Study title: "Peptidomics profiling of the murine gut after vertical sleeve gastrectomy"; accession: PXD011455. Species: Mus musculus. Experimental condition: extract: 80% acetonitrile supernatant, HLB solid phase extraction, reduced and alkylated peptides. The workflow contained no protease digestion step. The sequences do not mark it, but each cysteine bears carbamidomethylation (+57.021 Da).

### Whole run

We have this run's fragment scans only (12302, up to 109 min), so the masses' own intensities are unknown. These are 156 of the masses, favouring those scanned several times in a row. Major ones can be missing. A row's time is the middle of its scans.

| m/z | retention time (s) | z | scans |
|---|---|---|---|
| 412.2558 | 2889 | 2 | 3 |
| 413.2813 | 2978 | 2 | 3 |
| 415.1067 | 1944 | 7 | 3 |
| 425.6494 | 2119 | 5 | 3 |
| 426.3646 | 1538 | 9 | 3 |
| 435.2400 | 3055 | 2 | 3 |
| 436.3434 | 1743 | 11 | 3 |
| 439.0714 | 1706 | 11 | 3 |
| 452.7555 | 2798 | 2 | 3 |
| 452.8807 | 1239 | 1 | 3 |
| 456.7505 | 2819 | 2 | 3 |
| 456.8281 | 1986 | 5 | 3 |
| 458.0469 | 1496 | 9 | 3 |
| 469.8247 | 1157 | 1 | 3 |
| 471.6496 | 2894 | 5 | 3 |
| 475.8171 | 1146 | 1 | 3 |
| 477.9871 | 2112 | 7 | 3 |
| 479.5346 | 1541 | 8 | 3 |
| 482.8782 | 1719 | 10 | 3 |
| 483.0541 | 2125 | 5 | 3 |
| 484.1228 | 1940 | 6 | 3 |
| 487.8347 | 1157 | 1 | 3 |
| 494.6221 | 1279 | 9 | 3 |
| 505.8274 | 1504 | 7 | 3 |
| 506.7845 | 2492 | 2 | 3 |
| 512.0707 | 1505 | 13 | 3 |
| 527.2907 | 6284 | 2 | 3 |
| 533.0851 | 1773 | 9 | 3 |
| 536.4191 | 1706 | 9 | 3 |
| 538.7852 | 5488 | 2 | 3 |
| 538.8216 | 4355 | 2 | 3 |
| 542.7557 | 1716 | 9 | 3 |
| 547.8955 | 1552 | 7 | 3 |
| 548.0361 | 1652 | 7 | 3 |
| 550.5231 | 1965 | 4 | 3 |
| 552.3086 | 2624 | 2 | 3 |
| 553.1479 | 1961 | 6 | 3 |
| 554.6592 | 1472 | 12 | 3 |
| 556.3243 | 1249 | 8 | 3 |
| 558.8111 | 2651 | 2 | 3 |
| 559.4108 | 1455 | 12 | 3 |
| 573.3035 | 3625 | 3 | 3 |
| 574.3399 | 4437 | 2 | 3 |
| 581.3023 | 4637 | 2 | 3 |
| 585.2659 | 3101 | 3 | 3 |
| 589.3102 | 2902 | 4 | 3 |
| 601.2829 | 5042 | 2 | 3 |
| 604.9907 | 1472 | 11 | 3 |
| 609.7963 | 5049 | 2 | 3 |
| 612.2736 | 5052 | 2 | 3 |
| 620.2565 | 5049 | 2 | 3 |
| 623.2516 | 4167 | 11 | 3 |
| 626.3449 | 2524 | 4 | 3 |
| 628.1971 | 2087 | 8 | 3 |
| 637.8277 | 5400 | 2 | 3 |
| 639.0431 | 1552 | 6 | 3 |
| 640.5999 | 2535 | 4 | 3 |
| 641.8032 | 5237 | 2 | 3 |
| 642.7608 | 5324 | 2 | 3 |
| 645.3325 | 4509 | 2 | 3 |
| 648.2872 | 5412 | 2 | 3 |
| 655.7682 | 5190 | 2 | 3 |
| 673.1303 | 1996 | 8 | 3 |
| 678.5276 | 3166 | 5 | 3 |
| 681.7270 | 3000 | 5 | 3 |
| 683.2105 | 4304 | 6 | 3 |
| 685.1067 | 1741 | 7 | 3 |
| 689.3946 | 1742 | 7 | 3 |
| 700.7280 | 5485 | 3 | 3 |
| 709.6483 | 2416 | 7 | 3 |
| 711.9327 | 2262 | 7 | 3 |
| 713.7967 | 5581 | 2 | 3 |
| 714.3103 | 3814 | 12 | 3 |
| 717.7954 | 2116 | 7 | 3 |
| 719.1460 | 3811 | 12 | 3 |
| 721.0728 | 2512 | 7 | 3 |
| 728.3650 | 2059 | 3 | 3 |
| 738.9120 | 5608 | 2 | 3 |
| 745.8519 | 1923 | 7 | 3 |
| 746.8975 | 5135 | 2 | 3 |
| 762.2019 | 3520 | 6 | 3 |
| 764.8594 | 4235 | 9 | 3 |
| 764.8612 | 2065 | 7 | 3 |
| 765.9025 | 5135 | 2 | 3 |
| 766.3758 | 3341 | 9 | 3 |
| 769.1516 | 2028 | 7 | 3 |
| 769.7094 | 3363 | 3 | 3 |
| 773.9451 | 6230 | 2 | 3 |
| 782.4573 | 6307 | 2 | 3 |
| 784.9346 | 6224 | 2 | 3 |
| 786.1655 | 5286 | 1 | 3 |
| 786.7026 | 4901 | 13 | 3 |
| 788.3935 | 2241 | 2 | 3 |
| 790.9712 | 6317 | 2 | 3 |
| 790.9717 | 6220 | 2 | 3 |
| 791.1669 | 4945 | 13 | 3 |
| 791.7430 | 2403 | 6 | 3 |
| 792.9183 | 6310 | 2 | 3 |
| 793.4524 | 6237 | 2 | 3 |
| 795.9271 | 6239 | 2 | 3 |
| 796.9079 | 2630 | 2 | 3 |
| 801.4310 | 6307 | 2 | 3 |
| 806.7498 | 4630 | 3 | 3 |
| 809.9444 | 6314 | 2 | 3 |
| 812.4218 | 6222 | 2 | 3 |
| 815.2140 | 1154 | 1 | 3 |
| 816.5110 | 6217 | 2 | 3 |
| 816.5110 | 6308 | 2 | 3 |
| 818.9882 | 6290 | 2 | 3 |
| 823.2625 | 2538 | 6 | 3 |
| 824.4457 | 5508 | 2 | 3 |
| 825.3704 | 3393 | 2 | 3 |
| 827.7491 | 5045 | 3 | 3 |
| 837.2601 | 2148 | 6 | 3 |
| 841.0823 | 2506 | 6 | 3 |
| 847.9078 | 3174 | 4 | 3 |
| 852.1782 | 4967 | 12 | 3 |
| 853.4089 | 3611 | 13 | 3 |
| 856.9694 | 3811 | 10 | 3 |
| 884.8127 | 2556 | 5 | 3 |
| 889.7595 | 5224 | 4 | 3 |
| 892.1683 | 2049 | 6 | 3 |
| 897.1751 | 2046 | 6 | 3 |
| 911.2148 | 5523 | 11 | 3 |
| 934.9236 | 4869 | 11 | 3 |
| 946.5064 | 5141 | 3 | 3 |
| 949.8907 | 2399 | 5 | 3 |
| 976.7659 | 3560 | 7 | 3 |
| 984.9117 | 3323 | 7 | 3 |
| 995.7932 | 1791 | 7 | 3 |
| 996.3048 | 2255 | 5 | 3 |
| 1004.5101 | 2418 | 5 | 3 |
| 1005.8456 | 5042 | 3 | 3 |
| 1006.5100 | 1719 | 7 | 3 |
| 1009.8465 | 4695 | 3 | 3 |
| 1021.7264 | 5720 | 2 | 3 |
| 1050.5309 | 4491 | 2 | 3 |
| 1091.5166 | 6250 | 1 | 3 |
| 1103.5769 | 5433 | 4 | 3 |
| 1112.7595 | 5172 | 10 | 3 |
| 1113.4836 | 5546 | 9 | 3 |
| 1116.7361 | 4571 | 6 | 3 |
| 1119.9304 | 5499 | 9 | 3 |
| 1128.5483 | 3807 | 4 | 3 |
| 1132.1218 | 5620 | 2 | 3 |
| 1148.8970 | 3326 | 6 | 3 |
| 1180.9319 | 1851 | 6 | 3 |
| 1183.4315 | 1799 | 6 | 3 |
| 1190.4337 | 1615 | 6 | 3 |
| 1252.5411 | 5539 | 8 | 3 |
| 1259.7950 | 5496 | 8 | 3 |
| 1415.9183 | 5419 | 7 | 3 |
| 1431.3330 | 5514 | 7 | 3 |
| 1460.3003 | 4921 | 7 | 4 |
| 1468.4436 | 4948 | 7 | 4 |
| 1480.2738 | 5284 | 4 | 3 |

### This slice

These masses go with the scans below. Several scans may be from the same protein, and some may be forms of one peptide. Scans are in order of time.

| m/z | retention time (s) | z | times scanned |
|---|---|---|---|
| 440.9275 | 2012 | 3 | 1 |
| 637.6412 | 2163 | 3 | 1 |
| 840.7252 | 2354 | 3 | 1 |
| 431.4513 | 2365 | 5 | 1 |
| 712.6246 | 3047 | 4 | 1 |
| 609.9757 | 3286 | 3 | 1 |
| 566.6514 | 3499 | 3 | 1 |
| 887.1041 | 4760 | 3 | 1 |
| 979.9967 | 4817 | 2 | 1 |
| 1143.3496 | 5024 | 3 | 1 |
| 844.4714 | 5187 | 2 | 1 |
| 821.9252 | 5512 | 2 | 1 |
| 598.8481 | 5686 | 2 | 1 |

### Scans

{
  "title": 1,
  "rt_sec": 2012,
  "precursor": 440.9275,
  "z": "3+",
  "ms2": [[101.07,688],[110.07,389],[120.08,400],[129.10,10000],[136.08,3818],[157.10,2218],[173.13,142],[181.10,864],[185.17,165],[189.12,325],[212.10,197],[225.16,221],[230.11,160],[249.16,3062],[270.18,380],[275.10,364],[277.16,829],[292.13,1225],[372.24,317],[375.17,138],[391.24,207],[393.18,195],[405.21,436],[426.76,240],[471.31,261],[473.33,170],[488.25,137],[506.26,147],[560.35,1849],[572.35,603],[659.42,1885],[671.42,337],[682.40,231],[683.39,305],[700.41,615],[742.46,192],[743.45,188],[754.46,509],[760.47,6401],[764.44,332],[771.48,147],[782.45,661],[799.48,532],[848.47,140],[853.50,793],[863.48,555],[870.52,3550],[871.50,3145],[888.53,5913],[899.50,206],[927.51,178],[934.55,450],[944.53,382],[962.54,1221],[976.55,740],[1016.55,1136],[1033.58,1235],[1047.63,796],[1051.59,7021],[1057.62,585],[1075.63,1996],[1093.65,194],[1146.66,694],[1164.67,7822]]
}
Proposed peptide: GVLYQTVSRKVA (0.99)
Matched peaks: 189.12 is y2; 560.35 is y5; 659.42 is y6; 760.47 is y7; 888.53 is y8; 1051.59 is y9; 1164.67 is y10; 157.10 is b2; 270.18 is b3; 742.46 is y7-H2O; 743.45 is y7-NH3; 870.52 is y8-H2O; 871.50 is y8-NH3; 1033.58 is y9-H2O; 1146.66 is y10-H2O; 129.10 is a2; 212.10 is int(QT-H2O); 230.11 is int(QT); 249.16 is int(LY-CO); 277.16 is int(LY); 292.13 is int(YQ); 372.24 is int(SRK); 375.17 is int(YQT-H2O); 393.18 is int(YQT); 405.21 is int(LYQ); 471.31 is int(VSRK); 101.07 is Imm-Q; 136.08 is Imm-Y

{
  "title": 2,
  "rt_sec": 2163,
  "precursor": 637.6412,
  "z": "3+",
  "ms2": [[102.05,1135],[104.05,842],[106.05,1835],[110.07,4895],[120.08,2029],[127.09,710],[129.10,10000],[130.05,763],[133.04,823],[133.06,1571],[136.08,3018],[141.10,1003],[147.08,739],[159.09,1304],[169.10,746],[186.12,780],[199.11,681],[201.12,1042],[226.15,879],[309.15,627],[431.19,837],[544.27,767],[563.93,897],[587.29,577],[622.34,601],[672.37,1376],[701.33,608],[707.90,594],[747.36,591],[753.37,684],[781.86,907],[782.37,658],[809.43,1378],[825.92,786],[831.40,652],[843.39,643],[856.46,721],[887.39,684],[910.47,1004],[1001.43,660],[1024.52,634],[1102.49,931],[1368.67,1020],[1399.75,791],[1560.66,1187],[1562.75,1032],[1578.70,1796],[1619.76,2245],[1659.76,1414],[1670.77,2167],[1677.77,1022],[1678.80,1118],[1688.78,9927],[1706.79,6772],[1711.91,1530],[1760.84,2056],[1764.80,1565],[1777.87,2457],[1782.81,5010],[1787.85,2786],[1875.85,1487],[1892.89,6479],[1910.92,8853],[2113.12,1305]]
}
Proposed peptide: KPGEFIHTNWTGHGGSVS (0.99)
Matched peaks: 106.05 is y1; 701.33 is y8; 887.39 is y9; 1001.43 is y10; 1102.49 is y11; 843.39 is y16++; 1782.81 is y17; 226.15 is b2; 672.37 is b6; 809.43 is b7; 910.47 is b8; 1024.52 is b9; 1368.67 is b12; 753.37 is b13++; 1562.75 is b14; 1619.76 is b15; 1706.79 is b16; 1764.80 is y17-H2O; 1688.78 is b16-H2O; 1787.85 is b17-H2O; 1678.80 is a16; 1910.92 is p; 431.19 is int(PGEF); 102.05 is Imm-E; 110.07 is Imm-H; 120.08 is Imm-F; 159.09 is Imm-W

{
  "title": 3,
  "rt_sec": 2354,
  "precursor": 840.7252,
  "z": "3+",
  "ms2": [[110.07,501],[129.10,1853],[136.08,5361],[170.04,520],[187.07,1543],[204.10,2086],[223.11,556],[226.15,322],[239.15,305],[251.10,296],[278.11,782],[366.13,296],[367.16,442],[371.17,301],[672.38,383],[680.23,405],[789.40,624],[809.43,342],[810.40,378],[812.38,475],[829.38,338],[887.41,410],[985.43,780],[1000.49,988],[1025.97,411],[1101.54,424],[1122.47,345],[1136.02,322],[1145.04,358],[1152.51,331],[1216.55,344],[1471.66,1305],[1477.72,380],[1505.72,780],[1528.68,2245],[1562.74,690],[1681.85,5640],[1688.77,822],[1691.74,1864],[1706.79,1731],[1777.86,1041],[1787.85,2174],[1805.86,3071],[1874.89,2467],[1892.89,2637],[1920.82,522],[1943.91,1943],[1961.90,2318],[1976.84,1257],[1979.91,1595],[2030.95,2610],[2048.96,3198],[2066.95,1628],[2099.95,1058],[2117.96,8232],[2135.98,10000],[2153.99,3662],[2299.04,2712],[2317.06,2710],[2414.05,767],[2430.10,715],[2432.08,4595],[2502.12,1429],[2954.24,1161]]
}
Compared with scan 2, the neutral mass is about 609.25 Da heavier. Recurring here: scan 2's b2, b6, b7, b14 and b16.
Proposed peptide: KPGEFIHTNWTGHGGSVSSSSYNA (0.99)
Matched peaks: 204.10 is y2; 367.16 is y3; 1152.51 is y12; 1961.90 is y19; 226.15 is b2; 672.38 is b6; 809.43 is b7; 1505.72 is b13; 1562.74 is b14; 810.40 is b15++; 1706.79 is b16; 1805.86 is b17; 1892.89 is b18; 1979.91 is b19; 2066.95 is b20; 2153.99 is b21; 2317.06 is b22; 187.07 is y2-NH3; 1688.77 is b16-H2O; 1787.85 is b17-H2O; 1874.89 is b18-H2O; 2048.96 is b20-H2O; 2135.98 is b21-H2O; 2299.04 is b22-H2O; 2414.05 is b23-NH3; 1477.72 is a13; 1777.86 is a17; 223.11 is int(SY-CO); 251.10 is int(SY); 278.11 is int(YN); 110.07 is Imm-H; 136.08 is Imm-Y

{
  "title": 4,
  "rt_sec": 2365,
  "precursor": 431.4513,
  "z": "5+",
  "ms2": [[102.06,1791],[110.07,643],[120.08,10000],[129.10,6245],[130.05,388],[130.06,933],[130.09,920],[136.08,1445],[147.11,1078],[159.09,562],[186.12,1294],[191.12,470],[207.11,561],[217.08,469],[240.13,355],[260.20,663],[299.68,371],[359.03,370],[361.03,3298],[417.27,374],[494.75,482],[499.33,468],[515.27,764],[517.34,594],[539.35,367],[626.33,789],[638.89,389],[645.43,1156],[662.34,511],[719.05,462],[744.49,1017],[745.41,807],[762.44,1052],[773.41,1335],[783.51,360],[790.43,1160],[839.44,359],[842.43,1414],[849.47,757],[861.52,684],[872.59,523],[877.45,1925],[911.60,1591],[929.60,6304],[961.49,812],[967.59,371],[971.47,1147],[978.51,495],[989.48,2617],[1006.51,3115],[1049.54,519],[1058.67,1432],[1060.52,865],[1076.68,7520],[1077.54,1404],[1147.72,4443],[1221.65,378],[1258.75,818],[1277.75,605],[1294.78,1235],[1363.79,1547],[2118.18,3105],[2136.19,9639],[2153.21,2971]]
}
Proposed peptide: KTRAWFSEAFGKVKEKLK (0.99)
Matched peaks: 147.11 is y1; 260.20 is y2; 517.34 is y4; 645.43 is y5; 744.49 is y6; 872.59 is y7; 929.60 is y8; 1076.68 is y9; 1147.72 is y10; 638.89 is y11++; 1363.79 is y12; 790.43 is b6; 877.45 is b7; 1006.51 is b8; 1077.54 is b9; 129.10 is y1-H2O; 130.09 is y1-NH3; 499.33 is y4-H2O; 911.60 is y8-H2O; 1058.67 is y9-H2O; 1258.75 is y11-H2O; 626.33 is b5-NH3; 773.41 is b6-NH3; 989.48 is b8-NH3; 494.75 is b8-H2O++; 1060.52 is b9-NH3; 762.44 is a6; 849.47 is a7; 978.51 is a8; 1049.54 is a9; 2153.21 is p; 186.12 is int(GK); 217.08 is int(SE); 515.27 is int(TRAW); 102.06 is Imm-E; 120.08 is Imm-F; 159.09 is Imm-W

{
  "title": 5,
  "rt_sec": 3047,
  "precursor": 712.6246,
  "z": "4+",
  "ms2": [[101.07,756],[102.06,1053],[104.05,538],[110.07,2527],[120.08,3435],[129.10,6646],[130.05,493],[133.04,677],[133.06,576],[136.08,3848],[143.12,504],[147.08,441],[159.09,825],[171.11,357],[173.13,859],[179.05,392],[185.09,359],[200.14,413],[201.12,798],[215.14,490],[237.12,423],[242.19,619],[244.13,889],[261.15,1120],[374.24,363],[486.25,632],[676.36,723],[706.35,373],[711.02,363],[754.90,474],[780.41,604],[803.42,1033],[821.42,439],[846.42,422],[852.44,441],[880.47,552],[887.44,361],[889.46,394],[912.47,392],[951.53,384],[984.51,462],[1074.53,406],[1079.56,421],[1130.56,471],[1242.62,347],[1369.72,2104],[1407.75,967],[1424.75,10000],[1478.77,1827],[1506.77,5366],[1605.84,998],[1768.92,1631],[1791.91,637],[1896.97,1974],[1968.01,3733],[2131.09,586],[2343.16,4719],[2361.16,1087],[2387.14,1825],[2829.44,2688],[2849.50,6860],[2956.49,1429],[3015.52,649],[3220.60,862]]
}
Proposed peptide: LSLKCRAPEVSQHVYQAYETILKN (0.99)
Matched peaks: 133.06 is y1; 261.15 is y2; 374.24 is y3; 880.47 is y7; 951.53 is y8; 1079.56 is y9; 1242.62 is y10; 1478.77 is y12; 201.12 is b2; 1369.72 is b12; 1506.77 is b13; 1605.84 is b14; 803.42 is b14++; 1768.92 is b15; 1896.97 is b16; 1968.01 is b17; 984.51 is b17++; 2131.09 is b18; 711.02 is b18+++; 1130.56 is b19++; 2361.16 is b20; 244.13 is y2-NH3; 676.36 is b12-H2O++; 2343.16 is b20-H2O; 173.13 is a2; 215.14 is int(TI); 242.19 is int(LK); 101.07 is Imm-Q; 102.06 is Imm-E; 110.07 is Imm-H; 133.04 is Imm-C(cam); 136.08 is Imm-Y

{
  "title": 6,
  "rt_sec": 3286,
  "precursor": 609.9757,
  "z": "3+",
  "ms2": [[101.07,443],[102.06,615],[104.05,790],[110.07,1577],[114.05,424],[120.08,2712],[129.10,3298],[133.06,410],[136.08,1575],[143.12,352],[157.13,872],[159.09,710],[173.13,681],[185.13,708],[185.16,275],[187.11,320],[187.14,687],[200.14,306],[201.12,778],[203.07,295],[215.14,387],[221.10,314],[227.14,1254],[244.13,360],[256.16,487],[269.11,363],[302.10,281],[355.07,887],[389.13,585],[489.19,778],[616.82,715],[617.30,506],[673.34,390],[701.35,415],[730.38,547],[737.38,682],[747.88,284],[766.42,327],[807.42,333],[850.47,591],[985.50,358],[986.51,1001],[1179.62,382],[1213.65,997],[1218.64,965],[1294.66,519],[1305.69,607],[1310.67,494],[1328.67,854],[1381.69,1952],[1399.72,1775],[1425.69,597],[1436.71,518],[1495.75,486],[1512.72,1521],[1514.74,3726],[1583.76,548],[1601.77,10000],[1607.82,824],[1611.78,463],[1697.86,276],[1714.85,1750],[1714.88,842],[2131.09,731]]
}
Proposed peptide: [Acetyl]-ALSDADVQKQIKHMMA (0.99)
Matched peaks: 221.10 is y2; 489.19 is y4; 617.30 is y5; 730.38 is y6; 1213.65 is y10; 1328.67 is y11; 1399.72 is y12; 1514.74 is y13; 1601.77 is y14; 1714.85 is y15; 114.05 is b1; 227.14 is b2; 1607.82 is b14; 1310.67 is y11-H2O; 1583.76 is y14-H2O; 173.13 is int(LS-CO); 201.12 is int(LS); 203.07 is int(SD); 269.11 is int(HM); 302.10 is int(DAD); 389.13 is int(SDAD); 101.07 is Imm-Q; 104.05 is Imm-M; 110.07 is Imm-H

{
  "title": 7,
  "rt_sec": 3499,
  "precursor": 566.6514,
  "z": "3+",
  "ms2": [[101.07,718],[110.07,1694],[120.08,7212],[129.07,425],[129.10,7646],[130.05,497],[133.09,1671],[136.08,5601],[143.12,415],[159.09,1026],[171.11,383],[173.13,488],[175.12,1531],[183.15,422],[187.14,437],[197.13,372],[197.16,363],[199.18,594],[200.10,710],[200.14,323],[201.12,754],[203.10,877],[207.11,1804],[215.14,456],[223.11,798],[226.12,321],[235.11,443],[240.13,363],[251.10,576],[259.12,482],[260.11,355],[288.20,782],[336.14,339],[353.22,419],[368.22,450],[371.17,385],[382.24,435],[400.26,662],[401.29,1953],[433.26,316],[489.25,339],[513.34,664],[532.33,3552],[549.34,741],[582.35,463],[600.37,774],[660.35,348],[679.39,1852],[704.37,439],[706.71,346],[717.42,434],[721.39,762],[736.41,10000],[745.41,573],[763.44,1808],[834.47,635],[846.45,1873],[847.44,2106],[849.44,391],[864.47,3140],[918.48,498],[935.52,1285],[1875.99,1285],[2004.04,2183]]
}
Proposed peptide: ASKIISYAQGFMLLR (0.99)
Matched peaks: 175.12 is y1; 288.20 is y2; 401.29 is y3; 532.33 is y4; 679.39 is y5; 736.41 is y6; 864.47 is y7; 935.52 is y8; 400.26 is b4; 513.34 is b5; 600.37 is b6; 763.44 is b7; 834.47 is b8; 847.44 is y7-NH3; 918.48 is y8-NH3; 382.24 is b4-H2O; 173.13 is int(IS-CO); 200.10 is int(AQ); 201.12 is int(IS); 207.11 is int(YA-CO); 223.11 is int(SY-CO); 235.11 is int(YA); 251.10 is int(SY); 336.14 is int(GFM); 120.08 is Imm-F; 136.08 is Imm-Y

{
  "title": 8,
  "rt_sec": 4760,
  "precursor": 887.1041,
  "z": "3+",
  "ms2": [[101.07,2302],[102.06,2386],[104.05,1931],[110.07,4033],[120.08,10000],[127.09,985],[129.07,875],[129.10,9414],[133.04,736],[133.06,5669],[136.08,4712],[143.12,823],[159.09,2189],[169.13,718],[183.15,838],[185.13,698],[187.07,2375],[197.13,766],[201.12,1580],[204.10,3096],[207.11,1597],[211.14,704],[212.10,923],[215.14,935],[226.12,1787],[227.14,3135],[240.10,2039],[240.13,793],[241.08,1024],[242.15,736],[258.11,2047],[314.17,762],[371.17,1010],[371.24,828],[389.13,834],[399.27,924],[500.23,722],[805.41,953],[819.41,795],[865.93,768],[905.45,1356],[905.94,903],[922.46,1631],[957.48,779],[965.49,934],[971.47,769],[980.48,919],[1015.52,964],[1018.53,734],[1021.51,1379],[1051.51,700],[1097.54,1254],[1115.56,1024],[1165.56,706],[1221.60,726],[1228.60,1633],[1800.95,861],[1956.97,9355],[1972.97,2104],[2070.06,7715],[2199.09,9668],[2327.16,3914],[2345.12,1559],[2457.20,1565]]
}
Proposed peptide: [Acetyl]-ALSDADVQKQIKHMMAFIEQEAN (0.90)
Matched peaks: 133.06 is y1; 204.10 is y2; 227.14 is b2; 314.17 is b3; 500.23 is b5; 905.45 is b16++; 1956.97 is b17; 2070.06 is b18; 2199.09 is b19; 2327.16 is b20; 1228.60 is b21++; 187.07 is y2-NH3; 201.12 is int(LS); 240.10 is int(EQ-H2O); 242.15 is int(QI); 258.11 is int(EQ); 389.13 is int(SDAD); 102.06 is Imm-E; 104.05 is Imm-M; 110.07 is Imm-H; 120.08 is Imm-F

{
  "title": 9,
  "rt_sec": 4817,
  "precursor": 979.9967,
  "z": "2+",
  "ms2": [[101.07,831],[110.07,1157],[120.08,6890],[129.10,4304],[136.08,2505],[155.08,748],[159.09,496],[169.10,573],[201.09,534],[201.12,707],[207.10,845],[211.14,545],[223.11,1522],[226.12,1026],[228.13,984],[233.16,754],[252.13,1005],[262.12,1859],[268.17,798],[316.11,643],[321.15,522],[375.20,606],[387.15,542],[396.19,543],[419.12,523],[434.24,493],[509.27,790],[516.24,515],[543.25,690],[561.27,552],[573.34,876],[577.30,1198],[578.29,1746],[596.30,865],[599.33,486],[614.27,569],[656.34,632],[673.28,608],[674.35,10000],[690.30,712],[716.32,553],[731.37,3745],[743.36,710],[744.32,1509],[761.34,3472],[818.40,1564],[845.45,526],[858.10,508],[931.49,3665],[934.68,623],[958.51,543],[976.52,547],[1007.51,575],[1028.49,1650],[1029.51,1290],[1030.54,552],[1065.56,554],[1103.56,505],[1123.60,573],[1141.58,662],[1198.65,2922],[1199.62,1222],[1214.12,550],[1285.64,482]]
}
Proposed peptide: FNLDAEAPAVLSGPPGSLFG (0.99)
Matched peaks: 223.11 is y2; 577.30 is y6; 674.35 is y7; 731.37 is y8; 818.40 is y9; 931.49 is y10; 1030.54 is y11; 1198.65 is y13; 262.12 is b2; 375.20 is b3; 561.27 is b5; 690.30 is b6; 761.34 is b7; 1028.49 is b10; 1141.58 is b11; 1285.64 is b13; 656.34 is y7-H2O; 543.25 is b5-H2O; 673.28 is b6-NH3; 744.32 is b7-NH3; 155.08 is int(GP); 169.10 is int(AP); 201.09 is int(AE); 201.12 is int(LS); 228.13 is int(NL); 252.13 is int(GPP); 268.17 is int(PAV); 316.11 is int(DAE); 387.15 is int(DAEA); 120.08 is Imm-F

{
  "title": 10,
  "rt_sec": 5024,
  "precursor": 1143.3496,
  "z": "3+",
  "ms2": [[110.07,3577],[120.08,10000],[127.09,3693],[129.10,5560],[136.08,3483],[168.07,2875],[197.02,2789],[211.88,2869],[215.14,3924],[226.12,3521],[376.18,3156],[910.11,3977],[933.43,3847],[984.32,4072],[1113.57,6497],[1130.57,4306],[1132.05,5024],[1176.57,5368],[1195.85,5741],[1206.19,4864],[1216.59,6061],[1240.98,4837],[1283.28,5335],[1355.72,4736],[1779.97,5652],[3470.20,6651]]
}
Proposed peptide: no reliable match

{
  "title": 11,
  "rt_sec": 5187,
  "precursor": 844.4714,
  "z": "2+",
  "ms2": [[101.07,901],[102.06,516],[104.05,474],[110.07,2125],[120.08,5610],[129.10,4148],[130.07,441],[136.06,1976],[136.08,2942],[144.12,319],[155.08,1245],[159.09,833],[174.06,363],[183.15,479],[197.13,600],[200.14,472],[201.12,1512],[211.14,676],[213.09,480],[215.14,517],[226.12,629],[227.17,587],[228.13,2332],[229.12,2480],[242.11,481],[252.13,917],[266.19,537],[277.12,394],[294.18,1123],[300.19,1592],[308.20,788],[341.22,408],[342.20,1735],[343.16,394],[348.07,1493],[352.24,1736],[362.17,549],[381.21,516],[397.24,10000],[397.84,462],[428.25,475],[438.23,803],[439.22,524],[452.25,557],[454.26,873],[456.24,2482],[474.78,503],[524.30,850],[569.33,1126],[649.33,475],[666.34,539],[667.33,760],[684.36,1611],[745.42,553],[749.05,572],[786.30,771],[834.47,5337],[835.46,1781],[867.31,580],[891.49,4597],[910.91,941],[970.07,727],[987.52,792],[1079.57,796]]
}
Proposed peptide: DLLNLDLGPPVSGPPLA (0.99)
Matched peaks: 300.19 is y3; 397.24 is y4; 454.26 is y5; 834.47 is y9; 891.49 is y10; 229.12 is b2; 342.20 is b3; 456.24 is b4; 569.33 is b5; 684.36 is b6; 438.23 is b4-H2O; 439.22 is b4-NH3; 666.34 is b6-H2O; 667.33 is b6-NH3; 201.12 is a2; 428.25 is a4; 835.46 is p-H2O++; 155.08 is int(GP); 183.15 is int(PL-CO); 197.13 is int(PV); 200.14 is int(LN-CO); 211.14 is int(PL); 227.17 is int(LL); 228.13 is int(LN); 242.11 is int(SGP); 252.13 is int(GPP); 294.18 is int(PPV); 308.20 is int(PPL); 341.22 is int(LLN); 343.16 is int(NLD); 381.21 is int(PPVS)

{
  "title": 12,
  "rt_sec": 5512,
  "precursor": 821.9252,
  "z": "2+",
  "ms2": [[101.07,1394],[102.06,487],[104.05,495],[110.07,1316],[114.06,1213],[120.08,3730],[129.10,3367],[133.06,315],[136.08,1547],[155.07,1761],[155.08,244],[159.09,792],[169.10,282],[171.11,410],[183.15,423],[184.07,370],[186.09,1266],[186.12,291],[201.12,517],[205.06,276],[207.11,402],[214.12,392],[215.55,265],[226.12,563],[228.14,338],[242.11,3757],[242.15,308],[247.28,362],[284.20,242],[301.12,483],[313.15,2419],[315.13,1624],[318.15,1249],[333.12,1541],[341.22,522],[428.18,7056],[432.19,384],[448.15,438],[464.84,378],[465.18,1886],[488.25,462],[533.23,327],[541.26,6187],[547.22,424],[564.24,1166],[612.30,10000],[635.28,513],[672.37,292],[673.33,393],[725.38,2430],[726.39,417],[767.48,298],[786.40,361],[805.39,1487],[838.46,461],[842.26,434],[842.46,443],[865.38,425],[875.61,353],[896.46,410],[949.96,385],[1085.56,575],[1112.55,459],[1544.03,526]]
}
Proposed peptide: [Acetyl]-AQADIALIGLAVM[Oxidation]GQN (0.99)
Matched peaks: 133.06 is y1; 318.15 is y3; 465.18 is y4; 564.24 is y5; 635.28 is y6; 805.39 is y8; 114.06 is b1; 242.11 is b2; 313.15 is b3; 428.18 is b4; 541.26 is b5; 612.30 is b6; 725.38 is b7; 838.46 is b8; 301.12 is y3-NH3; 448.15 is y4-NH3; 547.22 is y5-NH3; 1085.56 is y11-NH3; 214.12 is a2; 171.11 is int(IG); 186.09 is int(GQ); 205.06 is int(M[Oxidation]G); 242.15 is int(GLA); 315.13 is int(QAD); 333.12 is int(M[Oxidation]GQ); 341.22 is int(GLAV); 432.19 is int(VM[Oxidation]GQ); 101.07 is Imm-Q; 104.05 is Imm-M

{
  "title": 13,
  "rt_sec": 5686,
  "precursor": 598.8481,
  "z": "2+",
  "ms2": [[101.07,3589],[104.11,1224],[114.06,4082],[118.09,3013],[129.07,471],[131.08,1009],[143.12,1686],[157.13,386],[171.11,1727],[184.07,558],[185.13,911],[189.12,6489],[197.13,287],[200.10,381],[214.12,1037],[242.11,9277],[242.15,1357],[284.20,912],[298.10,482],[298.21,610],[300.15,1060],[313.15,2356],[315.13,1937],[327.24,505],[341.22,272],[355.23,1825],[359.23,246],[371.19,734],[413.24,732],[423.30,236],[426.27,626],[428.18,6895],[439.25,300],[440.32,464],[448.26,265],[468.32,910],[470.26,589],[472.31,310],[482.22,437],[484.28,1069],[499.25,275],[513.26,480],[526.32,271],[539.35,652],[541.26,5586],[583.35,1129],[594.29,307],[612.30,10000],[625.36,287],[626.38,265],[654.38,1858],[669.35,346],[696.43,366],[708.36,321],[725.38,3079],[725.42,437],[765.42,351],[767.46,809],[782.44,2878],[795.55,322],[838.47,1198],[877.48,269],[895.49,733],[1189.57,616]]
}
Relative to scan 12, this peptide measures about 446.15 Da lighter. Recurring here: scan 12's b1, b2, b3, b4, b5, b6, b7 and b8. Shifted by that mass: scan 12's y5 to 118.09 (y1 here), y6 to 189.12 (y2 here), y8 to 359.23 (y4 here).
Proposed peptide: [Acetyl]-AQADIALIGLAV (0.99)
Matched peaks: 118.09 is y1; 189.12 is y2; 359.23 is y4; 472.31 is y5; 114.06 is b1; 242.11 is b2; 313.15 is b3; 428.18 is b4; 541.26 is b5; 612.30 is b6; 725.38 is b7; 838.47 is b8; 895.49 is b9; 171.11 is y2-H2O; 284.20 is y3-H2O; 341.22 is y4-H2O; 594.29 is b6-H2O; 708.36 is b7-NH3; 877.48 is b9-H2O; 214.12 is a2; 157.13 is int(IA-CO); 185.13 is int(IA); 200.10 is int(QA); 242.15 is int(GLA); 298.21 is int(IAL); 300.15 is int(ADI); 315.13 is int(QAD); 355.23 is int(ALIG); 371.19 is int(ADIA); 413.24 is int(DIAL)

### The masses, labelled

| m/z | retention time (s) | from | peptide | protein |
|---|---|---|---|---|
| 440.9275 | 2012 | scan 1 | GVLYQTVSRKVA | Col6a1 |
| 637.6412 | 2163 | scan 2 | KPGEFIHTNWTGHGGSVS | Pgd |
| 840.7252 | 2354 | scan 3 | KPGEFIHTNWTGHGGSVSSSSYNA | Pgd |
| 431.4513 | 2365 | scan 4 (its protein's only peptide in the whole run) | KTRAWFSEAFGKVKEKLK | Apoc1 (rests on one peptide) |
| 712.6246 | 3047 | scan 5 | LSLKCRAPEVSQHVYQAYETILKN | Ap1b1 |
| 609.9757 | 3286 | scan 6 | [Acetyl]-ALSDADVQKQIKHMMA | Atp6v1e1 |
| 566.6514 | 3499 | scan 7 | ASKIISYAQGFMLLR | Pgd |
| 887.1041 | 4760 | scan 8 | [Acetyl]-ALSDADVQKQIKHMMAFIEQEAN | Atp6v1e1 |
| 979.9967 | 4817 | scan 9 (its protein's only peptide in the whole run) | FNLDAEAPAVLSGPPGSLFG | Itga5 (rests on one peptide) |
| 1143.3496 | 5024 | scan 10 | no label | - |
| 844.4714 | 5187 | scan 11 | DLLNLDLGPPVSGPPLA | Ap1b1 |
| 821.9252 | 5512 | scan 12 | [Acetyl]-AQADIALIGLAVM[Oxidation]GQN | Pgd |
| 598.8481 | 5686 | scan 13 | [Acetyl]-AQADIALIGLAV | Pgd |

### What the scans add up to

- Scans 2, 3, 7, 12 and 13: 5 peptides of 6-phosphogluconate dehydrogenase, decarboxylating (Pgd, Q9DCD0). These scans cover residues 2-17, 329-343 and 460-483 of its 483 residues.
- Scans 5 and 11: 2 peptides of AP-1 complex subunit beta-1 (Ap1b1, O35643). These scans cover residues 631-647 and 920-943 of its 943 residues.
- Scans 6 and 8: 2 peptides of V-type proton ATPase subunit E 1 (Atp6v1e1, P50518). These scans cover residues 2-24 of its 226 residues.